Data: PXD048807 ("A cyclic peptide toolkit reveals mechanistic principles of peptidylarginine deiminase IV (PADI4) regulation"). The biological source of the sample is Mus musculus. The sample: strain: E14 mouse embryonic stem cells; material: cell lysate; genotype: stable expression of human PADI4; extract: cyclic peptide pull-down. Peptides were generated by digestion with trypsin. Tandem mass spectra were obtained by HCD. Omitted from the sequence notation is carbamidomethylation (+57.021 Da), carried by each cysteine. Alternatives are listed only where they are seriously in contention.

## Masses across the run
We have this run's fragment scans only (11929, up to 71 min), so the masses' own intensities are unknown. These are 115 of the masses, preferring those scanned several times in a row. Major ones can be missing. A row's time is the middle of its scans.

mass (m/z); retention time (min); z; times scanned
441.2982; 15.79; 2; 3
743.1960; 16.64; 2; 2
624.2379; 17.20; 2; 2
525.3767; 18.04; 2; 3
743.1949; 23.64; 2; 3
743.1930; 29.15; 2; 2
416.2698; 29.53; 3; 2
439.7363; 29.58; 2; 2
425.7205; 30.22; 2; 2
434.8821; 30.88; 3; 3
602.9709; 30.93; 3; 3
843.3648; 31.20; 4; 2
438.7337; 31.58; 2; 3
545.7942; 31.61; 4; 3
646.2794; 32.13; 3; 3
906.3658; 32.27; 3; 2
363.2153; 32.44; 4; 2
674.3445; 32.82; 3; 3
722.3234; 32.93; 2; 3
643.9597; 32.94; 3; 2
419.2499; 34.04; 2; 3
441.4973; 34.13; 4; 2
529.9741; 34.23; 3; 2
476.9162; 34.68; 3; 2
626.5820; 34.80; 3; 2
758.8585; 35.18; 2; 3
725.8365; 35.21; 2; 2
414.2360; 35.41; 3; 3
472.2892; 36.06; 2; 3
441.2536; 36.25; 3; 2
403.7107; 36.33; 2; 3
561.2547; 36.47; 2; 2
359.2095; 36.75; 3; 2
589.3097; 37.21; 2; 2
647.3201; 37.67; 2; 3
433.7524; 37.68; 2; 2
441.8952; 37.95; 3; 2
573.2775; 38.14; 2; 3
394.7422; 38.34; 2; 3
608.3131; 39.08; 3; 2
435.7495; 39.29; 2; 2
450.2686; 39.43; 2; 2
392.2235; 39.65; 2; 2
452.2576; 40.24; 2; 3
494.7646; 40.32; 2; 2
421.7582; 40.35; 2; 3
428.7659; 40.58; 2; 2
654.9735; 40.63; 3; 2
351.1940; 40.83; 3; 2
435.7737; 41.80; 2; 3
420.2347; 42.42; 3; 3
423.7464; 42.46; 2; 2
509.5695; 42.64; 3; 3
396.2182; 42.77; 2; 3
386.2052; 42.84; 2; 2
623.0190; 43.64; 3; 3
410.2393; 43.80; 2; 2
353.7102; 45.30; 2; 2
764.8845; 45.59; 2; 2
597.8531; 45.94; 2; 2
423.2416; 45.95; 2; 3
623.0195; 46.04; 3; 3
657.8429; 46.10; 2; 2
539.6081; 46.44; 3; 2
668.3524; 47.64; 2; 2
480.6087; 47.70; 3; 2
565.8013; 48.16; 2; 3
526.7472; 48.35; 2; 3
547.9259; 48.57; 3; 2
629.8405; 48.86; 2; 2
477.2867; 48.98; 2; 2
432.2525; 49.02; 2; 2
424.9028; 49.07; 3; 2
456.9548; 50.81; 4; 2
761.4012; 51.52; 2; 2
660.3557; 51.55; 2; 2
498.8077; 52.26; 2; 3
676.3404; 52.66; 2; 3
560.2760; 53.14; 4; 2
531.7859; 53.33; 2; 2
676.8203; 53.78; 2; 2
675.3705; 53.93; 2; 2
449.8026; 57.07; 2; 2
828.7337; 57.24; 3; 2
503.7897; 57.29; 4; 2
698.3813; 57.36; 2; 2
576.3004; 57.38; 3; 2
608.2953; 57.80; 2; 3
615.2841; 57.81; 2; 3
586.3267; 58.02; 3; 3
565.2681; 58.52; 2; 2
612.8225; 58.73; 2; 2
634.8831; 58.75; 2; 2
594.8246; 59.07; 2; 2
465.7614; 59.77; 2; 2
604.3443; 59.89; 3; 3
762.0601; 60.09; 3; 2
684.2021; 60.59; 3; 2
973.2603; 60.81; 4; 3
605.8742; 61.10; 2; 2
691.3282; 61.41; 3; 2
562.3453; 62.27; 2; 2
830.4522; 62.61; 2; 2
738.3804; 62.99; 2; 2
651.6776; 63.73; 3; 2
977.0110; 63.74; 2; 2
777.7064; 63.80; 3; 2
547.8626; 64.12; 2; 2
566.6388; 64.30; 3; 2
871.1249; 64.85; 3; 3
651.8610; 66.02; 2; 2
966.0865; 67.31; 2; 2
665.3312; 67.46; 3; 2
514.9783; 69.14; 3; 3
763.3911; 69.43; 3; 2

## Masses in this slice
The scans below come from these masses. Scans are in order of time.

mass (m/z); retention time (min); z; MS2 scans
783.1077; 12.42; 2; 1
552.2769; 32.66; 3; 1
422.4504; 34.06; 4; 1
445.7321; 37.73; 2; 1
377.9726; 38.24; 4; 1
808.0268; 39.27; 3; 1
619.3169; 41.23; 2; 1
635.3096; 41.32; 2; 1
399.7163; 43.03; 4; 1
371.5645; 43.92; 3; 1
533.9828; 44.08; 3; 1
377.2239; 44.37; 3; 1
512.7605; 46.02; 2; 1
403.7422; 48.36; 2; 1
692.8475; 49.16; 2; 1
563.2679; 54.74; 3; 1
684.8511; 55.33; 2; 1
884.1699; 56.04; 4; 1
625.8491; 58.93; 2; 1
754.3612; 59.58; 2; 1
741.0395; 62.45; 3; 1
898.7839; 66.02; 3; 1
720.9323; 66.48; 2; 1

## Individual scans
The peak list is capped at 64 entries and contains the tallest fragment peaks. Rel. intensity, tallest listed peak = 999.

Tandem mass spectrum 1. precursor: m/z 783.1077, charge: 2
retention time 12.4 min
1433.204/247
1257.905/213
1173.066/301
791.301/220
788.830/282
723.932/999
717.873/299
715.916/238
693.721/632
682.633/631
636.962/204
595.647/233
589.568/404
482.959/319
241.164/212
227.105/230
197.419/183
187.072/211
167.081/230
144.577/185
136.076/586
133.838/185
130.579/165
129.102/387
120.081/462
Leading candidate: unassigned

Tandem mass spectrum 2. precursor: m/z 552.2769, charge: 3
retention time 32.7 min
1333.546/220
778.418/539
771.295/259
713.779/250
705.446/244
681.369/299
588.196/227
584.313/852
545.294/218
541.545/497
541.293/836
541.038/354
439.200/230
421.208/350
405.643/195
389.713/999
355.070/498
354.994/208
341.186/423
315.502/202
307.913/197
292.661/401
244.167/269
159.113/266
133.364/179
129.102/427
Leading candidate: SSAGPGPPPEPPPPSQR
Conf.: 0.60
Not ruled out: none close
Ions assigned:
1333.546/220 (none)
778.418/539 (y7)
771.295/259 (none)
713.779/250 (none)
705.446/244 (none)
681.369/299 (y6)
588.196/227 (none)
584.313/852 (y5)
545.294/218 (none)
541.545/497 (none)
541.293/836 (none)
541.038/354 (none)
439.200/230 (none)
421.208/350 (int(PPPE))
405.643/195 (none)
389.713/999 (y7++)
355.070/498 (none)
354.994/208 (none)
341.186/423 (y6++)
315.502/202 (none)
307.913/197 (none)
292.661/401 (y5++)
244.167/269 (none)
159.113/266 (none)
133.364/179 (none)
129.102/427 (none)

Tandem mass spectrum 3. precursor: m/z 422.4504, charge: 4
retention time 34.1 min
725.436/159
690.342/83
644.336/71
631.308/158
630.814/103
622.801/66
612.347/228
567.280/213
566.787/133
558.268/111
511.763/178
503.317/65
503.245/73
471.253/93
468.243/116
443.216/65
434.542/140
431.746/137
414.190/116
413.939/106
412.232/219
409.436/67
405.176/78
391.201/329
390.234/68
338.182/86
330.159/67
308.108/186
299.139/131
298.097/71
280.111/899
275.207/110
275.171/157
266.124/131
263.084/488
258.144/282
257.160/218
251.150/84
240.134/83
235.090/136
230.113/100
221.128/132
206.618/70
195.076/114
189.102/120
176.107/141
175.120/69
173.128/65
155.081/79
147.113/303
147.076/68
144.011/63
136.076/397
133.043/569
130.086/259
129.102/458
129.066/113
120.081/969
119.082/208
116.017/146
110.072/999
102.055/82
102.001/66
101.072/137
Leading candidate: CFTQQCHLSIHQK
Conf.: 0.99
Not ruled out: none close
Ions assigned:
725.436/159 (y6)
690.342/83 (y11++)
644.336/71 (none)
631.308/158 (y10-NH3++)
630.814/103 (y10-H2O++)
622.801/66 (none)
612.347/228 (y5)
567.280/213 (y9-NH3++)
566.787/133 (y9-H2O++)
558.268/111 (none)
511.763/178 (y8++)
503.317/65 (none)
503.245/73 (y8-NH3++)
471.253/93 (none)
468.243/116 (none)
443.216/65 (none)
434.542/140 (none)
431.746/137 (y7++)
414.190/116 (none)
413.939/106 (none)
412.232/219 (y3)
409.436/67 (none)
405.176/78 (none)
391.201/329 (none)
390.234/68 (none)
338.182/86 (int(HLS))
330.159/67 (none)
308.108/186 (b2)
299.139/131 (none)
298.097/71 (int(CH))
280.111/899 (a2)
275.207/110 (none)
275.171/157 (y2)
266.124/131 (int(HQ))
263.084/488 (none)
258.144/282 (y2-NH3)
257.160/218 (y2-H2O)
251.150/84 (int(HL))
240.134/83 (none)
235.090/136 (none)
230.113/100 (int(TQ))
221.128/132 (none)
206.618/70 (y3++)
195.076/114 (none)
189.102/120 (none)
176.107/141 (none)
175.120/69 (none)
173.128/65 (none)
155.081/79 (none)
147.113/303 (y1)
147.076/68 (none)
144.011/63 (none)
136.076/397 (none)
133.043/569 (a1)
130.086/259 (y1-NH3)
129.102/458 (y1-H2O)
129.066/113 (none)
120.081/969 (imm. F)
119.082/208 (none)
116.017/146 (none)
110.072/999 (imm. H)
102.055/82 (none)
102.001/66 (none)
101.072/137 (imm. Q)

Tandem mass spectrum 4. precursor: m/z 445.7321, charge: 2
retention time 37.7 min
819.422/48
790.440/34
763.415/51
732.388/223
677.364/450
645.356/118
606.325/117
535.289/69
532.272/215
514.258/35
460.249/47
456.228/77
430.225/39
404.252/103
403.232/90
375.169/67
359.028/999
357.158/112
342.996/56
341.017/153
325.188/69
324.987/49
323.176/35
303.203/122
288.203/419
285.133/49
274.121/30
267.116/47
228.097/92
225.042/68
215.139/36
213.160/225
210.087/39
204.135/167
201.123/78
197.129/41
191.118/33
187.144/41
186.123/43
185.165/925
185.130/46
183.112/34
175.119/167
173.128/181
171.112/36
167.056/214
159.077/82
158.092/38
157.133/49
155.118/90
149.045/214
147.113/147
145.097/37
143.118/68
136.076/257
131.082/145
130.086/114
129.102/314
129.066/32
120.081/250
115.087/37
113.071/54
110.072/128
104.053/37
Leading candidate: ASSLEDLR
Conf.: 0.99
Not ruled out: none close
Ions assigned:
819.422/48 (y7)
790.440/34 (none)
763.415/51 (none)
732.388/223 (y6)
677.364/450 (none)
645.356/118 (y5)
606.325/117 (none)
535.289/69 (none)
532.272/215 (y4)
514.258/35 (y4-H2O)
460.249/47 (none)
456.228/77 (none)
430.225/39 (none)
404.252/103 (none)
403.232/90 (y3)
375.169/67 (none)
359.028/999 (none)
357.158/112 (none)
342.996/56 (none)
341.017/153 (none)
325.188/69 (none)
324.987/49 (none)
323.176/35 (none)
303.203/122 (none)
288.203/419 (y2)
285.133/49 (none)
274.121/30 (none)
267.116/47 (none)
228.097/92 (b3-H2O)
225.042/68 (none)
215.139/36 (none)
213.160/225 (none)
210.087/39 (none)
204.135/167 (none)
201.123/78 (none)
197.129/41 (none)
191.118/33 (none)
187.144/41 (none)
186.123/43 (none)
185.165/925 (none)
185.130/46 (none)
183.112/34 (none)
175.119/167 (y1)
173.128/181 (none)
171.112/36 (none)
167.056/214 (none)
159.077/82 (b2)
158.092/38 (y1-NH3)
157.133/49 (none)
155.118/90 (none)
149.045/214 (none)
147.113/147 (none)
145.097/37 (none)
143.118/68 (none)
136.076/257 (none)
131.082/145 (a2)
130.086/114 (none)
129.102/314 (none)
129.066/32 (none)
120.081/250 (none)
115.087/37 (none)
113.071/54 (none)
110.072/128 (none)
104.053/37 (none)
Apparently also in the isolation window: VIAAMTVGK (2+), giving y1 (147.113); y2 (204.135); b2 (213.160); y3 (303.203); y4 (404.252); y5 (535.289); y6 (606.325); y7 (677.364)

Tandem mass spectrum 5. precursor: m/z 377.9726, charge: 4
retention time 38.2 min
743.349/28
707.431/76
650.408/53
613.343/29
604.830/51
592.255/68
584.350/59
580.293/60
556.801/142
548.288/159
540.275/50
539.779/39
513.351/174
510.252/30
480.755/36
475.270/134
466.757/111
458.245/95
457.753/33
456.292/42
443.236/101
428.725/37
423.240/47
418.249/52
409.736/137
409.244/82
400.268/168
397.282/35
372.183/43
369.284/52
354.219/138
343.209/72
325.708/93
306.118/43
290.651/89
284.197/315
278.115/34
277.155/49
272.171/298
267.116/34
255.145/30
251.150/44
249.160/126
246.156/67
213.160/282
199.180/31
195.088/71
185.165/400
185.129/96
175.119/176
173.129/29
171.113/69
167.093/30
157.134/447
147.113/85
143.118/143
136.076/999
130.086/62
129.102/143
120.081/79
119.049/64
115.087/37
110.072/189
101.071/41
Leading candidate: LVALYNQGHIKPR
Conf.: 0.99
Not ruled out: none close
Ions assigned:
743.349/28 (none)
707.431/76 (y6)
650.408/53 (y5)
613.343/29 (y10++)
604.830/51 (y10-NH3++)
592.255/68 (none)
584.350/59 (none)
580.293/60 (none)
556.801/142 (y9++)
548.288/159 (y9-NH3++)
540.275/50 (none)
539.779/39 (none)
513.351/174 (y4)
510.252/30 (none)
480.755/36 (none)
475.270/134 (y8++)
466.757/111 (y8-NH3++)
458.245/95 (none)
457.753/33 (none)
456.292/42 (none)
443.236/101 (none)
428.725/37 (none)
423.240/47 (none)
418.249/52 (y7++)
409.736/137 (y7-NH3++)
409.244/82 (none)
400.268/168 (y3)
397.282/35 (b4)
372.183/43 (none)
369.284/52 (a4)
354.219/138 (y6++)
343.209/72 (none)
325.708/93 (y5++)
306.118/43 (none)
290.651/89 (none)
284.197/315 (b3)
278.115/34 (int(YN))
277.155/49 (int(LY))
272.171/298 (y2)
267.116/34 (none)
255.145/30 (y2-NH3)
251.150/44 (int(HI))
249.160/126 (int(LY-CO))
246.156/67 (none)
213.160/282 (b2)
199.180/31 (none)
195.088/71 (int(GH))
185.165/400 (a2)
185.129/96 (int(AL))
175.119/176 (y1)
173.129/29 (none)
171.113/69 (int(VA))
167.093/30 (int(GH-CO))
157.134/447 (int(AL-CO))
147.113/85 (none)
143.118/143 (int(VA-CO))
136.076/999 (imm. Y)
130.086/62 (none)
129.102/143 (none)
120.081/79 (none)
119.049/64 (none)
115.087/37 (none)
110.072/189 (imm. H)
101.071/41 (imm. Q)

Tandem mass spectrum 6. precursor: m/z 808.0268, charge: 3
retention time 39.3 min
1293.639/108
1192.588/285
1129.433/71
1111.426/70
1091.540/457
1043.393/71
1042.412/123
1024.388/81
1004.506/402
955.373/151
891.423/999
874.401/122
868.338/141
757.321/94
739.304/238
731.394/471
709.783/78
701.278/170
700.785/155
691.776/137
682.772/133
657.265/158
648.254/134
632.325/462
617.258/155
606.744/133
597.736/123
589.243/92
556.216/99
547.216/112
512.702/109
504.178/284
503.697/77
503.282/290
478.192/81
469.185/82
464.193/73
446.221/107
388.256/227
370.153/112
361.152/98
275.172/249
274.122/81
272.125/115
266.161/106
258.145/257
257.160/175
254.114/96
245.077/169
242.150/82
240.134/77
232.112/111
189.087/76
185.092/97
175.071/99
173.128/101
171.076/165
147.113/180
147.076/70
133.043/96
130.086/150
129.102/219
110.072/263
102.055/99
Leading candidate: HKDNEDESSSTTSLCVEDIQK
Conf.: 0.99
Not ruled out: none close
Ions assigned:
1293.639/108 (y11)
1192.588/285 (y10)
1129.433/71 (b10)
1111.426/70 (b10-H2O)
1091.540/457 (y9)
1043.393/71 (none)
1042.412/123 (b9)
1024.388/81 (b9-H2O)
1004.506/402 (y8)
955.373/151 (b8)
891.423/999 (y7)
874.401/122 (y7-NH3)
868.338/141 (b7)
757.321/94 (b14-H2O++)
739.304/238 (b6)
731.394/471 (y6)
709.783/78 (b13++)
701.278/170 (b13-NH3++)
700.785/155 (b13-H2O++)
691.776/137 (none)
682.772/133 (none)
657.265/158 (b12-H2O++)
648.254/134 (none)
632.325/462 (y5)
617.258/155 (none)
606.744/133 (b11-H2O++)
597.736/123 (none)
589.243/92 (none)
556.216/99 (b10-H2O++)
547.216/112 (none)
512.702/109 (b9-H2O++)
504.178/284 (int(CVED))
503.697/77 (none)
503.282/290 (y4)
478.192/81 (b8++)
469.185/82 (b8-H2O++)
464.193/73 (none)
446.221/107 (y7++)
388.256/227 (y3)
370.153/112 (b6++)
361.152/98 (b6-H2O++)
275.172/249 (y2)
274.122/81 (int(LC))
272.125/115 (none)
266.161/106 (b2)
258.145/257 (y2-NH3)
257.160/175 (y2-H2O)
254.114/96 (none)
245.077/169 (int(ED))
242.150/82 (int(IQ))
240.134/77 (none)
232.112/111 (none)
189.087/76 (int(ST))
185.092/97 (none)
175.071/99 (int(SS))
173.128/101 (none)
171.076/165 (int(ST-H2O))
147.113/180 (y1)
147.076/70 (int(SS-CO))
133.043/96 (imm. C(cam))
130.086/150 (y1-NH3)
129.102/219 (y1-H2O)
110.072/263 (imm. H)
102.055/99 (imm. E)

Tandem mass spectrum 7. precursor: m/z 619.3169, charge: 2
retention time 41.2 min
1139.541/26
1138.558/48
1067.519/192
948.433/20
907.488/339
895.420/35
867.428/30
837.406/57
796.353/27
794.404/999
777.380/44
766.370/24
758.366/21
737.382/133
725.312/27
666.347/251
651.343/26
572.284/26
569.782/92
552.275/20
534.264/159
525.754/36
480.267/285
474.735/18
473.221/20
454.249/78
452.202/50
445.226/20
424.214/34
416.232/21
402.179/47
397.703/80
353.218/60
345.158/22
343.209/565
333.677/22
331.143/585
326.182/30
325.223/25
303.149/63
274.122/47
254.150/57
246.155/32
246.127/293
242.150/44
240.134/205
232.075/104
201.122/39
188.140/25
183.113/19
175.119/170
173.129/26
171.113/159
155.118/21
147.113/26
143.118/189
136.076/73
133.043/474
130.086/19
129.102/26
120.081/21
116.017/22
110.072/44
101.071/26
Leading candidate: VACIGAWHPAR
Conf.: 0.99
Not ruled out: none close
Ions assigned:
1139.541/26 (none)
1138.558/48 (y10)
1067.519/192 (y9)
948.433/20 (none)
907.488/339 (y8)
895.420/35 (b8)
867.428/30 (a8)
837.406/57 (none)
796.353/27 (none)
794.404/999 (y7)
777.380/44 (y7-NH3)
766.370/24 (none)
758.366/21 (b7)
737.382/133 (y6)
725.312/27 (none)
666.347/251 (y5)
651.343/26 (none)
572.284/26 (b6)
569.782/92 (y10++)
552.275/20 (none)
534.264/159 (y9++)
525.754/36 (y9-NH3++)
480.267/285 (y4)
474.735/18 (none)
473.221/20 (none)
454.249/78 (y8++)
452.202/50 (int(GAWH))
445.226/20 (none)
424.214/34 (none)
416.232/21 (none)
402.179/47 (int(ACIG))
397.703/80 (y7++)
353.218/60 (none)
345.158/22 (int(ACI))
343.209/565 (y3)
333.677/22 (y5++)
331.143/585 (b3)
326.182/30 (y3-NH3)
325.223/25 (none)
303.149/63 (a3)
274.122/47 (int(CI))
254.150/57 (none)
246.155/32 (y2)
246.127/293 (int(CI-CO))
242.150/44 (int(IGA))
240.134/205 (none)
232.075/104 (int(AC))
201.122/39 (none)
188.140/25 (none)
183.113/19 (none)
175.119/170 (y1)
173.129/26 (none)
171.113/159 (b2)
155.118/21 (none)
147.113/26 (none)
143.118/189 (a2)
136.076/73 (none)
133.043/474 (imm. C(cam))
130.086/19 (none)
129.102/26 (none)
120.081/21 (none)
116.017/22 (none)
110.072/44 (imm. H)
101.071/26 (none)

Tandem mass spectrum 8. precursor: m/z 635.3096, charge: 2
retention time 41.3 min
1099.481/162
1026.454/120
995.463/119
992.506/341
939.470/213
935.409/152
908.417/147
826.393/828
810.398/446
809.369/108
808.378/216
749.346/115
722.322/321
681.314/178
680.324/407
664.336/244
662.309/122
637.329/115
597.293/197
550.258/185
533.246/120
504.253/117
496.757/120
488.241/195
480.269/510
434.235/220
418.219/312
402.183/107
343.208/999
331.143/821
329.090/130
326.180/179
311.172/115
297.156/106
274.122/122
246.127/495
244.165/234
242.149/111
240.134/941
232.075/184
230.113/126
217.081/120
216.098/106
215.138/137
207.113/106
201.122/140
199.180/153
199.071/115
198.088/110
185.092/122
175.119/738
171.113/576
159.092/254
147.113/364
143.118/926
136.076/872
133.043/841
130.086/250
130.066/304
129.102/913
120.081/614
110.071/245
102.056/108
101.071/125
Compared with scan 7, the neutral mass is about 31.99 Da heavier. Shared peaks include that scan's b2, b3, y1, y3 and y4. Shifted by that mass, divided by the ion's charge: that scan's y7 to 826.393, y8 to 939.470, y9++ to 550.258.
Leading candidate: VACIGAW(+31.99)HPAR
Conf.: 0.85
Not ruled out: none close
Ions assigned:
1099.481/162 (none)
1026.454/120 (none)
995.463/119 (none)
992.506/341 (none)
939.470/213 (y8)
935.409/152 (none)
908.417/147 (none)
826.393/828 (y7)
810.398/446 (none)
809.369/108 (y7-NH3)
808.378/216 (none)
749.346/115 (none)
722.322/321 (none)
681.314/178 (y5-NH3)
680.324/407 (none)
664.336/244 (none)
662.309/122 (none)
637.329/115 (none)
597.293/197 (none)
550.258/185 (y9++)
533.246/120 (none)
504.253/117 (none)
496.757/120 (none)
488.241/195 (none)
480.269/510 (y4)
434.235/220 (none)
418.219/312 (none)
402.183/107 (int(ACIG))
343.208/999 (y3)
331.143/821 (b3)
329.090/130 (none)
326.180/179 (y3-NH3)
311.172/115 (none)
297.156/106 (none)
274.122/122 (none)
246.127/495 (none)
244.165/234 (none)
242.149/111 (int(IGA))
240.134/941 (none)
232.075/184 (none)
230.113/126 (none)
217.081/120 (none)
216.098/106 (none)
215.138/137 (none)
207.113/106 (none)
201.122/140 (none)
199.180/153 (none)
199.071/115 (none)
198.088/110 (none)
185.092/122 (none)
175.119/738 (y1)
171.113/576 (b2)
159.092/254 (imm. W)
147.113/364 (none)
143.118/926 (a2)
136.076/872 (none)
133.043/841 (imm. C(cam))
130.086/250 (none)
130.066/304 (none)
129.102/913 (none)
120.081/614 (none)
110.071/245 (imm. H)
102.056/108 (none)
101.071/125 (none)

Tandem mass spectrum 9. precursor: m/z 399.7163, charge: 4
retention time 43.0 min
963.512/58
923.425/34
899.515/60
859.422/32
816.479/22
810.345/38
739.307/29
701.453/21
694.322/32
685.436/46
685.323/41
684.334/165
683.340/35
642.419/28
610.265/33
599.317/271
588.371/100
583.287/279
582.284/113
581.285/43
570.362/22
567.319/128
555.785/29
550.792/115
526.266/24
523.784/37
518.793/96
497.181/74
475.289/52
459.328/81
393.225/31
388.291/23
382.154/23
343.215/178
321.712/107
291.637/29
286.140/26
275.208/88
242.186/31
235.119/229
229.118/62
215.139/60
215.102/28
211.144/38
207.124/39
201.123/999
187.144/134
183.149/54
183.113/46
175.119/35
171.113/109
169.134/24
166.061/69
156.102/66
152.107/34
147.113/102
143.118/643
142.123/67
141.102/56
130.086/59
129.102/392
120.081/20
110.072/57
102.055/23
Leading candidate: AVDIPHM(+15.99)DIEALKK
Conf.: 0.99
Not ruled out: none close
Ions assigned:
963.512/58 (y8)
923.425/34 (none)
899.515/60 (y8-CH4SO)
859.422/32 (none)
816.479/22 (y7)
810.345/38 (none)
739.307/29 (int(PHM(+15.99)DIE))
701.453/21 (y6)
694.322/32 (none)
685.436/46 (none)
685.323/41 (none)
684.334/165 (none)
683.340/35 (none)
642.419/28 (none)
610.265/33 (int(PHM(+15.99)DI))
599.317/271 (y10++)
588.371/100 (y5)
583.287/279 (none)
582.284/113 (none)
581.285/43 (none)
570.362/22 (y5-H2O)
567.319/128 (y10-CH4SO++)
555.785/29 (none)
550.792/115 (y9++)
526.266/24 (none)
523.784/37 (none)
518.793/96 (y9-CH4SO++)
497.181/74 (int(PHM(+15.99)D))
475.289/52 (none)
459.328/81 (y4)
393.225/31 (none)
388.291/23 (y3)
382.154/23 (int(PHM(+15.99)))
343.215/178 (none)
321.712/107 (none)
291.637/29 (none)
286.140/26 (b3)
275.208/88 (y2)
242.186/31 (none)
235.119/229 (none)
229.118/62 (none)
215.139/60 (none)
215.102/28 (none)
211.144/38 (none)
207.124/39 (none)
201.123/999 (none)
187.144/134 (none)
183.149/54 (none)
183.113/46 (none)
175.119/35 (none)
171.113/109 (b2)
169.134/24 (none)
166.061/69 (none)
156.102/66 (none)
152.107/34 (none)
147.113/102 (y1)
143.118/643 (a2)
142.123/67 (none)
141.102/56 (none)
130.086/59 (y1-NH3)
129.102/392 (y1-H2O)
120.081/20 (none)
110.072/57 (imm. H)
102.055/23 (imm. E)

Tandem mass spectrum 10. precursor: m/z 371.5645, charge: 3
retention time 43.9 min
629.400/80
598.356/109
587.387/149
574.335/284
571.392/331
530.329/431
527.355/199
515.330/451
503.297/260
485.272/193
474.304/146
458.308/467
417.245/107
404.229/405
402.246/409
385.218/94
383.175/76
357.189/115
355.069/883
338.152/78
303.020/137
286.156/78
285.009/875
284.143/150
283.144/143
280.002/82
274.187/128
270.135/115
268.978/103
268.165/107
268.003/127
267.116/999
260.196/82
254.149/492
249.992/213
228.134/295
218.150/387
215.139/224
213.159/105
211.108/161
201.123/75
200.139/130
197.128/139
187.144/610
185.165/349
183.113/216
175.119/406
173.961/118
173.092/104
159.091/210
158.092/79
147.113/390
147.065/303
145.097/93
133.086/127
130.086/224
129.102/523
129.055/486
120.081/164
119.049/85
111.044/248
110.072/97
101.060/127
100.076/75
Leading candidate: KLNEILQVR
Conf.: 0.90
Not ruled out: none close
Ions assigned:
629.400/80 (none)
598.356/109 (b5)
587.387/149 (none)
574.335/284 (none)
571.392/331 (none)
530.329/431 (none)
527.355/199 (none)
515.330/451 (y4)
503.297/260 (none)
485.272/193 (b4)
474.304/146 (none)
458.308/467 (none)
417.245/107 (none)
404.229/405 (none)
402.246/409 (y3)
385.218/94 (y3-NH3)
383.175/76 (none)
357.189/115 (none)
355.069/883 (none)
338.152/78 (none)
303.020/137 (none)
286.156/78 (none)
285.009/875 (none)
284.143/150 (none)
283.144/143 (none)
280.002/82 (none)
274.187/128 (y2)
270.135/115 (none)
268.978/103 (none)
268.165/107 (none)
268.003/127 (none)
267.116/999 (none)
260.196/82 (none)
254.149/492 (none)
249.992/213 (none)
228.134/295 (none)
218.150/387 (none)
215.139/224 (none)
213.159/105 (none)
211.108/161 (none)
201.123/75 (none)
200.139/130 (none)
197.128/139 (none)
187.144/610 (none)
185.165/349 (none)
183.113/216 (none)
175.119/406 (y1)
173.961/118 (none)
173.092/104 (none)
159.091/210 (none)
158.092/79 (y1-NH3)
147.113/390 (none)
147.065/303 (none)
145.097/93 (none)
133.086/127 (none)
130.086/224 (none)
129.102/523 (none)
129.055/486 (none)
120.081/164 (none)
119.049/85 (none)
111.044/248 (none)
110.072/97 (none)
101.060/127 (none)
100.076/75 (none)

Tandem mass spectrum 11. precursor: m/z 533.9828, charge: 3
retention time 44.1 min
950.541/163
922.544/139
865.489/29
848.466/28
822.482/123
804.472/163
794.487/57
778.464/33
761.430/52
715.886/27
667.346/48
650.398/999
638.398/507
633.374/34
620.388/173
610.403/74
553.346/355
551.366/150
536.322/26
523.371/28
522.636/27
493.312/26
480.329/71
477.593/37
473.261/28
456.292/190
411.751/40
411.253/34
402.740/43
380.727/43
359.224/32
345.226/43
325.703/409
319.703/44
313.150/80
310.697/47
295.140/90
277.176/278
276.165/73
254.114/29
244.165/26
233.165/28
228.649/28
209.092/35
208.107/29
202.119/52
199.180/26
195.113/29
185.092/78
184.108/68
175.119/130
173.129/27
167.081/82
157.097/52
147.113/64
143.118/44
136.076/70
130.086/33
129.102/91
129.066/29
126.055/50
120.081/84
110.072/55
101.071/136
Leading candidate: RPLIASPSQPPPALR
Conf.: 0.99
Not ruled out: none close
Ions assigned:
950.541/163 (b9)
922.544/139 (a9)
865.489/29 (y8)
848.466/28 (y8-NH3)
822.482/123 (b8)
804.472/163 (b8-H2O)
794.487/57 (a8)
778.464/33 (y7)
761.430/52 (y7-NH3)
715.886/27 (none)
667.346/48 (none)
650.398/999 (y6)
638.398/507 (b6)
633.374/34 (y6-NH3)
620.388/173 (b6-H2O)
610.403/74 (a6)
553.346/355 (y5)
551.366/150 (b5)
536.322/26 (y5-NH3)
523.371/28 (a5)
522.636/27 (none)
493.312/26 (none)
480.329/71 (b4)
477.593/37 (none)
473.261/28 (y9-NH3++)
456.292/190 (y4)
411.751/40 (none)
411.253/34 (none)
402.740/43 (b8-H2O++)
380.727/43 (none)
359.224/32 (b7-H2O++)
345.226/43 (none)
325.703/409 (y6++)
319.703/44 (b6++)
313.150/80 (int(PSQ))
310.697/47 (b6-H2O++)
295.140/90 (int(PSQ-H2O))
277.176/278 (y5++)
276.165/73 (none)
254.114/29 (none)
244.165/26 (none)
233.165/28 (none)
228.649/28 (y4++)
209.092/35 (none)
208.107/29 (none)
202.119/52 (none)
199.180/26 (none)
195.113/29 (int(PP))
185.092/78 (int(SP))
184.108/68 (none)
175.119/130 (y1)
173.129/27 (none)
167.081/82 (int(SP-H2O))
157.097/52 (int(SP-CO))
147.113/64 (none)
143.118/44 (none)
136.076/70 (none)
130.086/33 (none)
129.102/91 (none)
129.066/29 (none)
126.055/50 (none)
120.081/84 (none)
110.072/55 (none)
101.071/136 (imm. Q)

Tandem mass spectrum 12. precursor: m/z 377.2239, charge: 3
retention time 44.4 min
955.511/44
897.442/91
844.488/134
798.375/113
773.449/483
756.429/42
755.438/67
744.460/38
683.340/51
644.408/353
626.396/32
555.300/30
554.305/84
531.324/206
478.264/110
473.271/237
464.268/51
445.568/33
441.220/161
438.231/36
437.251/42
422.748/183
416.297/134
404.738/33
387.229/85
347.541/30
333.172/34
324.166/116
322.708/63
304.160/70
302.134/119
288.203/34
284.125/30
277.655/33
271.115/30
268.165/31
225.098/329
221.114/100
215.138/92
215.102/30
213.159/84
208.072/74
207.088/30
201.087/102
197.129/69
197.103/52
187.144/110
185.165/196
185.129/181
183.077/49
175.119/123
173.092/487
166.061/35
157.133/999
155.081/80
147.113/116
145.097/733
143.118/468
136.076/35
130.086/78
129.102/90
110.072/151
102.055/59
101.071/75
Leading candidate: ALTAEIDRLK
Conf.: 0.99
Not ruled out: none close
Ions assigned:
955.511/44 (none)
897.442/91 (none)
844.488/134 (y7)
798.375/113 (none)
773.449/483 (y6)
756.429/42 (y6-NH3)
755.438/67 (y6-H2O)
744.460/38 (none)
683.340/51 (none)
644.408/353 (y5)
626.396/32 (y5-H2O)
555.300/30 (none)
554.305/84 (none)
531.324/206 (y4)
478.264/110 (none)
473.271/237 (y8++)
464.268/51 (y8-H2O++)
445.568/33 (none)
441.220/161 (none)
438.231/36 (none)
437.251/42 (none)
422.748/183 (y7++)
416.297/134 (y3)
404.738/33 (none)
387.229/85 (y6++)
347.541/30 (none)
333.172/34 (none)
324.166/116 (none)
322.708/63 (y5++)
304.160/70 (none)
302.134/119 (int(TAE))
288.203/34 (none)
284.125/30 (int(TAE-H2O))
277.655/33 (none)
271.115/30 (none)
268.165/31 (b3-H2O)
225.098/329 (none)
221.114/100 (none)
215.138/92 (int(LT))
215.102/30 (none)
213.159/84 (none)
208.072/74 (none)
207.088/30 (none)
201.087/102 (int(AE))
197.129/69 (int(LT-H2O))
197.103/52 (none)
187.144/110 (int(LT-CO))
185.165/196 (none)
185.129/181 (b2)
183.077/49 (int(AE-H2O))
175.119/123 (none)
173.092/487 (int(TA))
166.061/35 (none)
157.133/999 (a2)
155.081/80 (int(TA-H2O))
147.113/116 (y1)
145.097/733 (int(TA-CO))
143.118/468 (none)
136.076/35 (none)
130.086/78 (y1-NH3)
129.102/90 (y1-H2O)
110.072/151 (none)
102.055/59 (imm. E)
101.071/75 (none)
Apparently also in the isolation window: GISHVIVDEIHER (4+), giving y1 (175.119); y2 (304.160); y3 (441.220); y4 (554.305); y6 (798.375); y7 (897.442)

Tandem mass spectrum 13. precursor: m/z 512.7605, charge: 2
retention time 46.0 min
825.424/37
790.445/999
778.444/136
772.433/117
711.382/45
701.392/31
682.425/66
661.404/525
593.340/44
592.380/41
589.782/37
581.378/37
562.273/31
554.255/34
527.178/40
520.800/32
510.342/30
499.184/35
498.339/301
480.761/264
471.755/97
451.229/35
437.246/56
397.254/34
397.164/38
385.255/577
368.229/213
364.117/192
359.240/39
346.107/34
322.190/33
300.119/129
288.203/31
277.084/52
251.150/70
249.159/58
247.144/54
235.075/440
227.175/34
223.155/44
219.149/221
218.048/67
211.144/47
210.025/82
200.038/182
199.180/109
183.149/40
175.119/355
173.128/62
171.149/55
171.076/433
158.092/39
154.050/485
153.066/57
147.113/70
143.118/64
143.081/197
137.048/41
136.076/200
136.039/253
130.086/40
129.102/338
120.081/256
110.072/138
Leading candidate: SM(+15.99)EYLPLR
Conf.: 0.99
Not ruled out: none close
Ions assigned:
825.424/37 (none)
790.445/999 (y6)
778.444/136 (none)
772.433/117 (y6-H2O)
711.382/45 (none)
701.392/31 (none)
682.425/66 (none)
661.404/525 (y5)
593.340/44 (none)
592.380/41 (none)
589.782/37 (none)
581.378/37 (none)
562.273/31 (none)
554.255/34 (none)
527.178/40 (b4)
520.800/32 (none)
510.342/30 (none)
499.184/35 (a4)
498.339/301 (y4)
480.761/264 (parent-CH4SO++)
471.755/97 (none)
451.229/35 (none)
437.246/56 (none)
397.254/34 (none)
397.164/38 (none)
385.255/577 (y3)
368.229/213 (y3-NH3)
364.117/192 (b3)
359.240/39 (none)
346.107/34 (b3-H2O)
322.190/33 (none)
300.119/129 (b3-CH4SO)
288.203/31 (y2)
277.084/52 (int(M(+15.99)E))
251.150/70 (none)
249.159/58 (none)
247.144/54 (none)
235.075/440 (b2)
227.175/34 (none)
223.155/44 (none)
219.149/221 (none)
218.048/67 (none)
211.144/47 (int(LP))
210.025/82 (none)
200.038/182 (none)
199.180/109 (none)
183.149/40 (int(LP-CO))
175.119/355 (y1)
173.128/62 (none)
171.149/55 (none)
171.076/433 (b2-CH4SO)
158.092/39 (y1-NH3)
154.050/485 (none)
153.066/57 (none)
147.113/70 (none)
143.118/64 (none)
143.081/197 (none)
137.048/41 (none)
136.076/200 (imm. Y)
136.039/253 (none)
130.086/40 (none)
129.102/338 (none)
120.081/256 (none)
110.072/138 (none)

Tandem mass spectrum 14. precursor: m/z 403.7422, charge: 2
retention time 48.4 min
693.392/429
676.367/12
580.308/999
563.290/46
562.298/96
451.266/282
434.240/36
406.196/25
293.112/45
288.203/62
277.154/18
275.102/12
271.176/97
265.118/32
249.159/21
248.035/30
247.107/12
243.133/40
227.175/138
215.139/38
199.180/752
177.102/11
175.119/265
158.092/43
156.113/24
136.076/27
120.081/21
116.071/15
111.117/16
Leading candidate: IIAQFSK
Conf.: 0.65
Not ruled out: none close
Ions assigned:
693.392/429 (y6)
676.367/12 (y6-NH3)
580.308/999 (y5)
563.290/46 (y5-NH3)
562.298/96 (y5-H2O)
451.266/282 (none)
434.240/36 (none)
406.196/25 (none)
293.112/45 (none)
288.203/62 (none)
277.154/18 (none)
275.102/12 (none)
271.176/97 (none)
265.118/32 (none)
249.159/21 (none)
248.035/30 (none)
247.107/12 (none)
243.133/40 (none)
227.175/138 (b2)
215.139/38 (none)
199.180/752 (a2)
177.102/11 (none)
175.119/265 (none)
158.092/43 (none)
156.113/24 (none)
136.076/27 (none)
120.081/21 (imm. F)
116.071/15 (none)
111.117/16 (none)

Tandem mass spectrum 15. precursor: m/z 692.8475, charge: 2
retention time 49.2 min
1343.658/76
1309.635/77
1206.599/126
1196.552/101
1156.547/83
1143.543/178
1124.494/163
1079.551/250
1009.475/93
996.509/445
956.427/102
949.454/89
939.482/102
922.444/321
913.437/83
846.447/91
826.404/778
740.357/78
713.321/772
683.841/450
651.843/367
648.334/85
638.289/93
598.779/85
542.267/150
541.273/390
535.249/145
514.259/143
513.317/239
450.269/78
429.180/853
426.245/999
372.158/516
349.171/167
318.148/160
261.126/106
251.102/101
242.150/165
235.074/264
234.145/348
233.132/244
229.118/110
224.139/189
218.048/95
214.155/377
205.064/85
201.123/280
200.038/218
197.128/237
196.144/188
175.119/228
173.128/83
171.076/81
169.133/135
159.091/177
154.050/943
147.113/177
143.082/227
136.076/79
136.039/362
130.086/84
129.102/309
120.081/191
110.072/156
Leading candidate: QLM(+15.99)GLLGDDGPPR
Conf.: 0.99
Not ruled out: none close
Ions assigned:
1343.658/76 (none)
1309.635/77 (none)
1206.599/126 (none)
1196.552/101 (none)
1156.547/83 (none)
1143.543/178 (y11)
1124.494/163 (none)
1079.551/250 (y11-CH4SO)
1009.475/93 (none)
996.509/445 (y10)
956.427/102 (none)
949.454/89 (none)
939.482/102 (y9)
922.444/321 (none)
913.437/83 (none)
846.447/91 (none)
826.404/778 (y8)
740.357/78 (none)
713.321/772 (y7)
683.841/450 (parent-H2O++)
651.843/367 (none)
648.334/85 (none)
638.289/93 (y6-H2O)
598.779/85 (none)
542.267/150 (b5-NH3)
541.273/390 (y5)
535.249/145 (none)
514.259/143 (none)
513.317/239 (none)
450.269/78 (none)
429.180/853 (b4-NH3)
426.245/999 (y4)
372.158/516 (b3-NH3)
349.171/167 (none)
318.148/160 (int(LM(+15.99)G))
261.126/106 (int(LM(+15.99)))
251.102/101 (none)
242.150/165 (b2)
235.074/264 (none)
234.145/348 (none)
233.132/244 (int(LM(+15.99)-CO))
229.118/110 (none)
224.139/189 (b2-H2O)
218.048/95 (none)
214.155/377 (a2)
205.064/85 (int(M(+15.99)G))
201.123/280 (none)
200.038/218 (none)
197.128/237 (none)
196.144/188 (none)
175.119/228 (y1)
173.128/83 (none)
171.076/81 (none)
169.133/135 (none)
159.091/177 (none)
154.050/943 (none)
147.113/177 (none)
143.082/227 (none)
136.076/79 (none)
136.039/362 (none)
130.086/84 (none)
129.102/309 (none)
120.081/191 (none)
110.072/156 (none)

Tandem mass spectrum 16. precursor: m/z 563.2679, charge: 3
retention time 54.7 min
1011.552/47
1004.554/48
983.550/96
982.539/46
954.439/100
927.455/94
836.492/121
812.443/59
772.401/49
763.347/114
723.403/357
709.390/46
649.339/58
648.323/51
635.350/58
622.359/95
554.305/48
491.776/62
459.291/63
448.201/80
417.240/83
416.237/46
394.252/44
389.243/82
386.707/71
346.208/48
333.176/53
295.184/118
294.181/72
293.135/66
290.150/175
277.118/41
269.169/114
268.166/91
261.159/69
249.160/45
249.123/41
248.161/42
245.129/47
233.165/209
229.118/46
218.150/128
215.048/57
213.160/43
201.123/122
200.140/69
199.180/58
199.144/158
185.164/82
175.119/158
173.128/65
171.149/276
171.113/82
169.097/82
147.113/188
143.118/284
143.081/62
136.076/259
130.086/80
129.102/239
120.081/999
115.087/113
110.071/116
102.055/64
Leading candidate: MKELFFEDSIDDAK
Conf.: 0.99
Not ruled out: none close
Ions assigned:
1011.552/47 (none)
1004.554/48 (none)
983.550/96 (none)
982.539/46 (none)
954.439/100 (none)
927.455/94 (none)
836.492/121 (none)
812.443/59 (none)
772.401/49 (none)
763.347/114 (y7)
723.403/357 (none)
709.390/46 (none)
649.339/58 (b5)
648.323/51 (y6)
635.350/58 (none)
622.359/95 (none)
554.305/48 (none)
491.776/62 (none)
459.291/63 (none)
448.201/80 (y4)
417.240/83 (none)
416.237/46 (none)
394.252/44 (none)
389.243/82 (none)
386.707/71 (none)
346.208/48 (none)
333.176/53 (y3)
295.184/118 (none)
294.181/72 (none)
293.135/66 (none)
290.150/175 (none)
277.118/41 (none)
269.169/114 (none)
268.166/91 (none)
261.159/69 (none)
249.160/45 (none)
249.123/41 (none)
248.161/42 (none)
245.129/47 (none)
233.165/209 (none)
229.118/46 (none)
218.150/128 (y2)
215.048/57 (none)
213.160/43 (none)
201.123/122 (y2-NH3)
200.140/69 (y2-H2O)
199.180/58 (none)
199.144/158 (none)
185.164/82 (none)
175.119/158 (none)
173.128/65 (none)
171.149/276 (none)
171.113/82 (none)
169.097/82 (none)
147.113/188 (y1)
143.118/284 (none)
143.081/62 (none)
136.076/259 (none)
130.086/80 (y1-NH3)
129.102/239 (y1-H2O)
120.081/999 (imm. F)
115.087/113 (none)
110.071/116 (none)
102.055/64 (imm. E)

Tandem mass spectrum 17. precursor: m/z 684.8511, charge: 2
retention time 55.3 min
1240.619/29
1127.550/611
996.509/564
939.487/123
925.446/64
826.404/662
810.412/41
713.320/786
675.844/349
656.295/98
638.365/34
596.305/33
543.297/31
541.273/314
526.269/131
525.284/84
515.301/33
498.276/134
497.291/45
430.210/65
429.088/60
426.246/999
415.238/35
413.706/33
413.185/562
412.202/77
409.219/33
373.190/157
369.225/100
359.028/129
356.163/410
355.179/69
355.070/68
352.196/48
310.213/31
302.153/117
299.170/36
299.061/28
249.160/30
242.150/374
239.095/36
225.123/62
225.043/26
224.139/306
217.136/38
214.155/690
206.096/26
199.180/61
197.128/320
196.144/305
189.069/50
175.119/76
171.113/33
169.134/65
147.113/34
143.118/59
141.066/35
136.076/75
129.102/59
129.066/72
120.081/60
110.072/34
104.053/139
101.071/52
Compared with scan 15, this peptide measures about 15.99 Da lighter. The peaks in common include scan 15's b2, y1, y4, y5, y7, y8, y9 and y10. Shifted by that mass: that scan's y11 to 1127.550.
Leading candidate: QLMGLLGDDGPPR
Conf.: 0.99
Not ruled out: none close
Ions assigned:
1240.619/29 (none)
1127.550/611 (y11)
996.509/564 (y10)
939.487/123 (y9)
925.446/64 (b9-H2O)
826.404/662 (y8)
810.412/41 (b8-H2O)
713.320/786 (y7)
675.844/349 (parent-H2O++)
656.295/98 (y6)
638.365/34 (b6-H2O)
596.305/33 (none)
543.297/31 (b5)
541.273/314 (y5)
526.269/131 (b5-NH3)
525.284/84 (b5-H2O)
515.301/33 (a5)
498.276/134 (none)
497.291/45 (none)
430.210/65 (b4)
429.088/60 (none)
426.246/999 (y4)
415.238/35 (int(LMGL))
413.706/33 (y8++)
413.185/562 (b4-NH3)
412.202/77 (b4-H2O)
409.219/33 (y4-NH3)
373.190/157 (b3)
369.225/100 (y3)
359.028/129 (none)
356.163/410 (b3-NH3)
355.179/69 (b3-H2O)
355.070/68 (none)
352.196/48 (y3-NH3)
310.213/31 (none)
302.153/117 (int(LMG))
299.170/36 (none)
299.061/28 (none)
249.160/30 (none)
242.150/374 (b2)
239.095/36 (none)
225.123/62 (b2-NH3)
225.043/26 (none)
224.139/306 (b2-H2O)
217.136/38 (none)
214.155/690 (a2)
206.096/26 (none)
199.180/61 (none)
197.128/320 (none)
196.144/305 (none)
189.069/50 (int(MG))
175.119/76 (y1)
171.113/33 (int(GL))
169.134/65 (none)
147.113/34 (none)
143.118/59 (int(GL-CO))
141.066/35 (none)
136.076/75 (none)
129.102/59 (none)
129.066/72 (none)
120.081/60 (none)
110.072/34 (none)
104.053/139 (imm. M)
101.071/52 (a1)

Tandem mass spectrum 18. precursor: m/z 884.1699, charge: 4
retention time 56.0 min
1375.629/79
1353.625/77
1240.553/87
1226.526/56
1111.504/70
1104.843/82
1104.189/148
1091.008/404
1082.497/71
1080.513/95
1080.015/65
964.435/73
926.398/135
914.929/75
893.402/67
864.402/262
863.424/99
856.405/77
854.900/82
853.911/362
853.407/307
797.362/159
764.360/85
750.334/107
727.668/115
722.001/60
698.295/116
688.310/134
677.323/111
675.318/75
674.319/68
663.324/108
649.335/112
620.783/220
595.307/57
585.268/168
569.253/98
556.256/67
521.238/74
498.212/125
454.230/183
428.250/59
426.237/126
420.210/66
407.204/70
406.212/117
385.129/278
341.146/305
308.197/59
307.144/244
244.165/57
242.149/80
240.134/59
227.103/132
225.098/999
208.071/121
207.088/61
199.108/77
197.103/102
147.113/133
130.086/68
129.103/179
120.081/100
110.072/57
Leading candidate: no peptide assigned

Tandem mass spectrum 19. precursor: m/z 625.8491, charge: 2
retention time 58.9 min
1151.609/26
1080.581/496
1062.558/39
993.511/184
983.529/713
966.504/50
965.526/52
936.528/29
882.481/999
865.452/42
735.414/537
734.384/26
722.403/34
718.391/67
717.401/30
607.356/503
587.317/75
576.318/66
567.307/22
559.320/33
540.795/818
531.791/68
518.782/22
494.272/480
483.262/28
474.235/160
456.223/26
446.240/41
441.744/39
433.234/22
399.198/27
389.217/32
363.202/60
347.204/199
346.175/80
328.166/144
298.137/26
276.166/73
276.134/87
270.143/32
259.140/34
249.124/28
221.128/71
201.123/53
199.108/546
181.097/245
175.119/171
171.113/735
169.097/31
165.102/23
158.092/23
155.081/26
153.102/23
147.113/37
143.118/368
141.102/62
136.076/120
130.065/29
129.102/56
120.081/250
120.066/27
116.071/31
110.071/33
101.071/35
Leading candidate: VAPTFQLFATR
Conf.: 0.99
Not ruled out: none close
Ions assigned:
1151.609/26 (none)
1080.581/496 (y9)
1062.558/39 (none)
993.511/184 (none)
983.529/713 (y8)
966.504/50 (y8-NH3)
965.526/52 (y8-H2O)
936.528/29 (none)
882.481/999 (y7)
865.452/42 (y7-NH3)
735.414/537 (y6)
734.384/26 (int(PTFQLF))
722.403/34 (none)
718.391/67 (y6-NH3)
717.401/30 (y6-H2O)
607.356/503 (y5)
587.317/75 (int(PTFQL))
576.318/66 (y10++)
567.307/22 (y10-H2O++)
559.320/33 (none)
540.795/818 (y9++)
531.791/68 (y9-H2O++)
518.782/22 (none)
494.272/480 (y4)
483.262/28 (y8-H2O++)
474.235/160 (int(PTFQ))
456.223/26 (none)
446.240/41 (none)
441.744/39 (y7++)
433.234/22 (y7-NH3++)
399.198/27 (none)
389.217/32 (int(FQL))
363.202/60 (none)
347.204/199 (y3)
346.175/80 (int(PTF))
328.166/144 (int(PTF-H2O))
298.137/26 (none)
276.166/73 (y2)
276.134/87 (int(FQ))
270.143/32 (int(APT))
259.140/34 (y2-NH3)
249.124/28 (int(TF))
221.128/71 (int(TF-CO))
201.123/53 (none)
199.108/546 (int(PT))
181.097/245 (int(PT-H2O))
175.119/171 (y1)
171.113/735 (b2)
169.097/31 (int(AP))
165.102/23 (none)
158.092/23 (y1-NH3)
155.081/26 (none)
153.102/23 (b2-H2O)
147.113/37 (none)
143.118/368 (a2)
141.102/62 (int(AP-CO))
136.076/120 (none)
130.065/29 (none)
129.102/56 (none)
120.081/250 (imm. F)
120.066/27 (none)
116.071/31 (none)
110.071/33 (none)
101.071/35 (imm. Q)

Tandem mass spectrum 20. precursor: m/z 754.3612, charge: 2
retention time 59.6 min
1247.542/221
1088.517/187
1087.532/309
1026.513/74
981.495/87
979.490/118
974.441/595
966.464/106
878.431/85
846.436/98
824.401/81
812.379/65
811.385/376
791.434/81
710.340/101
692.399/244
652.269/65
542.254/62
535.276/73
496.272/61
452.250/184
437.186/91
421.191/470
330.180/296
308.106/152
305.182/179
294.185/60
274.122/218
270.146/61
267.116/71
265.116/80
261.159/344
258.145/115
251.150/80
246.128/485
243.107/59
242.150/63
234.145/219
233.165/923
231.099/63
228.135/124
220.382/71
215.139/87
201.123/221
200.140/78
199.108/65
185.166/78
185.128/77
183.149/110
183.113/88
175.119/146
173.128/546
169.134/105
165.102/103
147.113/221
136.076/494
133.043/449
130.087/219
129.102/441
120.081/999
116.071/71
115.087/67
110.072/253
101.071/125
Leading candidate: LFCLYTEEFASK
Conf.: 0.99
Not ruled out: none close
Ions assigned:
1247.542/221 (none)
1088.517/187 (none)
1087.532/309 (y9)
1026.513/74 (none)
981.495/87 (none)
979.490/118 (none)
974.441/595 (y8)
966.464/106 (none)
878.431/85 (none)
846.436/98 (none)
824.401/81 (none)
812.379/65 (none)
811.385/376 (y7)
791.434/81 (none)
710.340/101 (y6)
692.399/244 (none)
652.269/65 (none)
542.254/62 (none)
535.276/73 (none)
496.272/61 (none)
452.250/184 (y4)
437.186/91 (int(CLY))
421.191/470 (b3)
330.180/296 (none)
308.106/152 (int(FC))
305.182/179 (y3)
294.185/60 (none)
274.122/218 (int(CL))
270.146/61 (none)
267.116/71 (none)
265.116/80 (int(YT))
261.159/344 (b2)
258.145/115 (none)
251.150/80 (none)
246.128/485 (int(CL-CO))
243.107/59 (none)
242.150/63 (none)
234.145/219 (y2)
233.165/923 (a2)
231.099/63 (int(TE))
228.135/124 (none)
220.382/71 (none)
215.139/87 (none)
201.123/221 (none)
200.140/78 (none)
199.108/65 (none)
185.166/78 (none)
185.128/77 (none)
183.149/110 (none)
183.113/88 (none)
175.119/146 (none)
173.128/546 (none)
169.134/105 (none)
165.102/103 (none)
147.113/221 (y1)
136.076/494 (imm. Y)
133.043/449 (imm. C(cam))
130.087/219 (y1-NH3)
129.102/441 (y1-H2O)
120.081/999 (imm. F)
116.071/71 (none)
115.087/67 (none)
110.072/253 (none)
101.071/125 (none)

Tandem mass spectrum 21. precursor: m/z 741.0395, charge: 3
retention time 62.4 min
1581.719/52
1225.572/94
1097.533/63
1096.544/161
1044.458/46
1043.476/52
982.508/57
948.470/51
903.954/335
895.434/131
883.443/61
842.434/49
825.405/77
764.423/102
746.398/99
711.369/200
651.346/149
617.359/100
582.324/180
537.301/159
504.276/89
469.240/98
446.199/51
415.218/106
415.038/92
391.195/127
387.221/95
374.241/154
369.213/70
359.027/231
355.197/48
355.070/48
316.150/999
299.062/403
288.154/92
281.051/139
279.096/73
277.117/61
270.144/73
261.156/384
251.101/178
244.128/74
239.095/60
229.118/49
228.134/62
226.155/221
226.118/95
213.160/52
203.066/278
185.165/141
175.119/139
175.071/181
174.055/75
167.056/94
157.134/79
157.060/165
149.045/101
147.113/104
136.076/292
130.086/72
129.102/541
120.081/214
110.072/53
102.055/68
Leading candidate: SDLVPKENLENW(+31.99)LNYLNK
Conf.: 0.90
Not ruled out: none close
Ions assigned:
1581.719/52 (none)
1225.572/94 (y9)
1097.533/63 (none)
1096.544/161 (y8)
1044.458/46 (none)
1043.476/52 (none)
982.508/57 (y7)
948.470/51 (none)
903.954/335 (y14++)
895.434/131 (y14-NH3++)
883.443/61 (b8)
842.434/49 (none)
825.405/77 (none)
764.423/102 (y6)
746.398/99 (none)
711.369/200 (int(PKENLE))
651.346/149 (y5)
617.359/100 (none)
582.324/180 (int(PKENL))
537.301/159 (y4)
504.276/89 (none)
469.240/98 (int(PKEN))
446.199/51 (none)
415.218/106 (b4)
415.038/92 (none)
391.195/127 (int(LNY))
387.221/95 (a4)
374.241/154 (y3)
369.213/70 (none)
359.027/231 (none)
355.197/48 (int(PKE))
355.070/48 (none)
316.150/999 (b3)
299.062/403 (none)
288.154/92 (a3)
281.051/139 (none)
279.096/73 (none)
277.117/61 (none)
270.144/73 (none)
261.156/384 (y2)
251.101/178 (none)
244.128/74 (y2-NH3)
239.095/60 (none)
229.118/49 (int(DL))
228.134/62 (int(NL))
226.155/221 (int(PK))
226.118/95 (none)
213.160/52 (int(LV))
203.066/278 (b2)
185.165/141 (int(LV-CO))
175.119/139 (none)
175.071/181 (a2)
174.055/75 (none)
167.056/94 (none)
157.134/79 (none)
157.060/165 (none)
149.045/101 (none)
147.113/104 (y1)
136.076/292 (imm. Y)
130.086/72 (y1-NH3)
129.102/541 (y1-H2O)
120.081/214 (none)
110.072/53 (none)
102.055/68 (imm. E)

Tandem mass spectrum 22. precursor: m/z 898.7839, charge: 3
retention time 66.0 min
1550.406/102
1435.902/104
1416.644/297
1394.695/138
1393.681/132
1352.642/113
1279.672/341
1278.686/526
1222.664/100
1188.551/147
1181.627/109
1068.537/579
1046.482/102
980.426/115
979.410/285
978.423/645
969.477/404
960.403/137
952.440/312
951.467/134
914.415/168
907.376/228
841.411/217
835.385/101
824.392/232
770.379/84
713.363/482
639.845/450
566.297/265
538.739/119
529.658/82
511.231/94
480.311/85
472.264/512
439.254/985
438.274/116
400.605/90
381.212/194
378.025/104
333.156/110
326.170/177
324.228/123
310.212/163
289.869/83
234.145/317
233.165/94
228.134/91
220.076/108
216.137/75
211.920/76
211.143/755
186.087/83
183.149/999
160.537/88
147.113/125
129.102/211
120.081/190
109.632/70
Leading candidate: AKGEDTM(+15.99)SAAPLLDPIVQQFGQFSK
Conf.: 0.99
Not ruled out: none close
Ions assigned:
1550.406/102 (none)
1435.902/104 (none)
1416.644/297 (b14)
1394.695/138 (none)
1393.681/132 (none)
1352.642/113 (none)
1279.672/341 (none)
1278.686/526 (y11)
1222.664/100 (none)
1188.551/147 (b12)
1181.627/109 (y10)
1068.537/579 (y9)
1046.482/102 (none)
980.426/115 (none)
979.410/285 (none)
978.423/645 (b10)
969.477/404 (y8)
960.403/137 (b10-H2O)
952.440/312 (y8-NH3)
951.467/134 (y8-H2O)
914.415/168 (b10-CH4SO)
907.376/228 (b9)
841.411/217 (y7)
835.385/101 (none)
824.392/232 (y7-NH3)
770.379/84 (none)
713.363/482 (y6)
639.845/450 (y11++)
566.297/265 (y5)
538.739/119 (none)
529.658/82 (none)
511.231/94 (none)
480.311/85 (none)
472.264/512 (none)
439.254/985 (int(PLLD))
438.274/116 (none)
400.605/90 (none)
381.212/194 (y3)
378.025/104 (none)
333.156/110 (int(QFG))
326.170/177 (int(LDP))
324.228/123 (int(PLL))
310.212/163 (int(PIV))
289.869/83 (none)
234.145/317 (y2)
233.165/94 (none)
228.134/91 (int(VQ))
220.076/108 (none)
216.137/75 (y2-H2O)
211.920/76 (none)
211.143/755 (int(PL))
186.087/83 (int(GQ))
183.149/999 (int(PL-CO))
160.537/88 (none)
147.113/125 (y1)
129.102/211 (y1-H2O)
120.081/190 (b3-H2O++)
109.632/70 (none)

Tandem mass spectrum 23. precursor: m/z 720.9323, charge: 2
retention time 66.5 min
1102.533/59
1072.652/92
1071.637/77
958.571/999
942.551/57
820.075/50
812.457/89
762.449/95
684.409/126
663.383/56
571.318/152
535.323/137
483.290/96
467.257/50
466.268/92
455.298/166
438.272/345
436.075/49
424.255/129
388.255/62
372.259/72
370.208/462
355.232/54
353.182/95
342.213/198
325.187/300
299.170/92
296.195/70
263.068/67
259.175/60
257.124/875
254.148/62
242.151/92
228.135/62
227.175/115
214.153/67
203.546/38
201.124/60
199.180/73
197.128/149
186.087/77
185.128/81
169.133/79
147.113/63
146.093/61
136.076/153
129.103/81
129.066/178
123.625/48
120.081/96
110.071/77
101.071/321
Leading candidate: AGQLLPVVQFLQK
Conf.: 0.99
Not ruled out: none close
Ions assigned:
1102.533/59 (none)
1072.652/92 (none)
1071.637/77 (none)
958.571/999 (y8)
942.551/57 (none)
820.075/50 (none)
812.457/89 (none)
762.449/95 (y6)
684.409/126 (int(PVVQFL))
663.383/56 (y5)
571.318/152 (none)
535.323/137 (y4)
483.290/96 (b5)
467.257/50 (none)
466.268/92 (b5-NH3)
455.298/166 (a5)
438.272/345 (none)
436.075/49 (none)
424.255/129 (int(PVVQ))
388.255/62 (y3)
372.259/72 (none)
370.208/462 (b4)
355.232/54 (int(QLL))
353.182/95 (b4-NH3)
342.213/198 (a4)
325.187/300 (none)
299.170/92 (int(GQL))
296.195/70 (int(PVV))
263.068/67 (none)
259.175/60 (none)
257.124/875 (b3)
254.148/62 (none)
242.151/92 (int(QL))
228.135/62 (int(VQ))
227.175/115 (int(LL))
214.153/67 (int(QL-CO))
203.546/38 (none)
201.124/60 (none)
199.180/73 (int(LL-CO))
197.128/149 (int(PV))
186.087/77 (int(GQ))
185.128/81 (none)
169.133/79 (int(PV-CO))
147.113/63 (y1)
146.093/61 (none)
136.076/153 (none)
129.103/81 (y1-H2O)
129.066/178 (b2)
123.625/48 (none)
120.081/96 (imm. F)
110.071/77 (none)
101.071/321 (a2)

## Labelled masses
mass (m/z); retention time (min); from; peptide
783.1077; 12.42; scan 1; not assigned
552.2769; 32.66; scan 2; SSAGPGPPPEPPPPSQR (uncertain)
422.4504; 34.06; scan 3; CFTQQCHLSIHQK
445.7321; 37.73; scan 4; ASSLEDLR
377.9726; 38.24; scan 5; LVALYNQGHIKPR
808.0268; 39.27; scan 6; HKDNEDESSSTTSLCVEDIQK
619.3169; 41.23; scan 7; VACIGAWHPAR
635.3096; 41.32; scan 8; VACIGAW(+31.99)HPAR
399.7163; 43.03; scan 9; AVDIPHM(+15.99)DIEALKK
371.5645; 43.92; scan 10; KLNEILQVR
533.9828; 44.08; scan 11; RPLIASPSQPPPALR
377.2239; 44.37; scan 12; ALTAEIDRLK
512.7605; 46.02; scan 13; SM(+15.99)EYLPLR
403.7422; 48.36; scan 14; IIAQFSK (uncertain)
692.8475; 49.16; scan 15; QLM(+15.99)GLLGDDGPPR
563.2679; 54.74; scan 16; MKELFFEDSIDDAK
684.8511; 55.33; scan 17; QLMGLLGDDGPPR
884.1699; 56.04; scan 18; not assigned
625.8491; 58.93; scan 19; VAPTFQLFATR
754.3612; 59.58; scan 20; LFCLYTEEFASK
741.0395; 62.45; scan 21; SDLVPKENLENW(+31.99)LNYLNK
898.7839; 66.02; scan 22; AKGEDTM(+15.99)SAAPLLDPIVQQFGQFSK
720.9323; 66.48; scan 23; AGQLLPVVQFLQK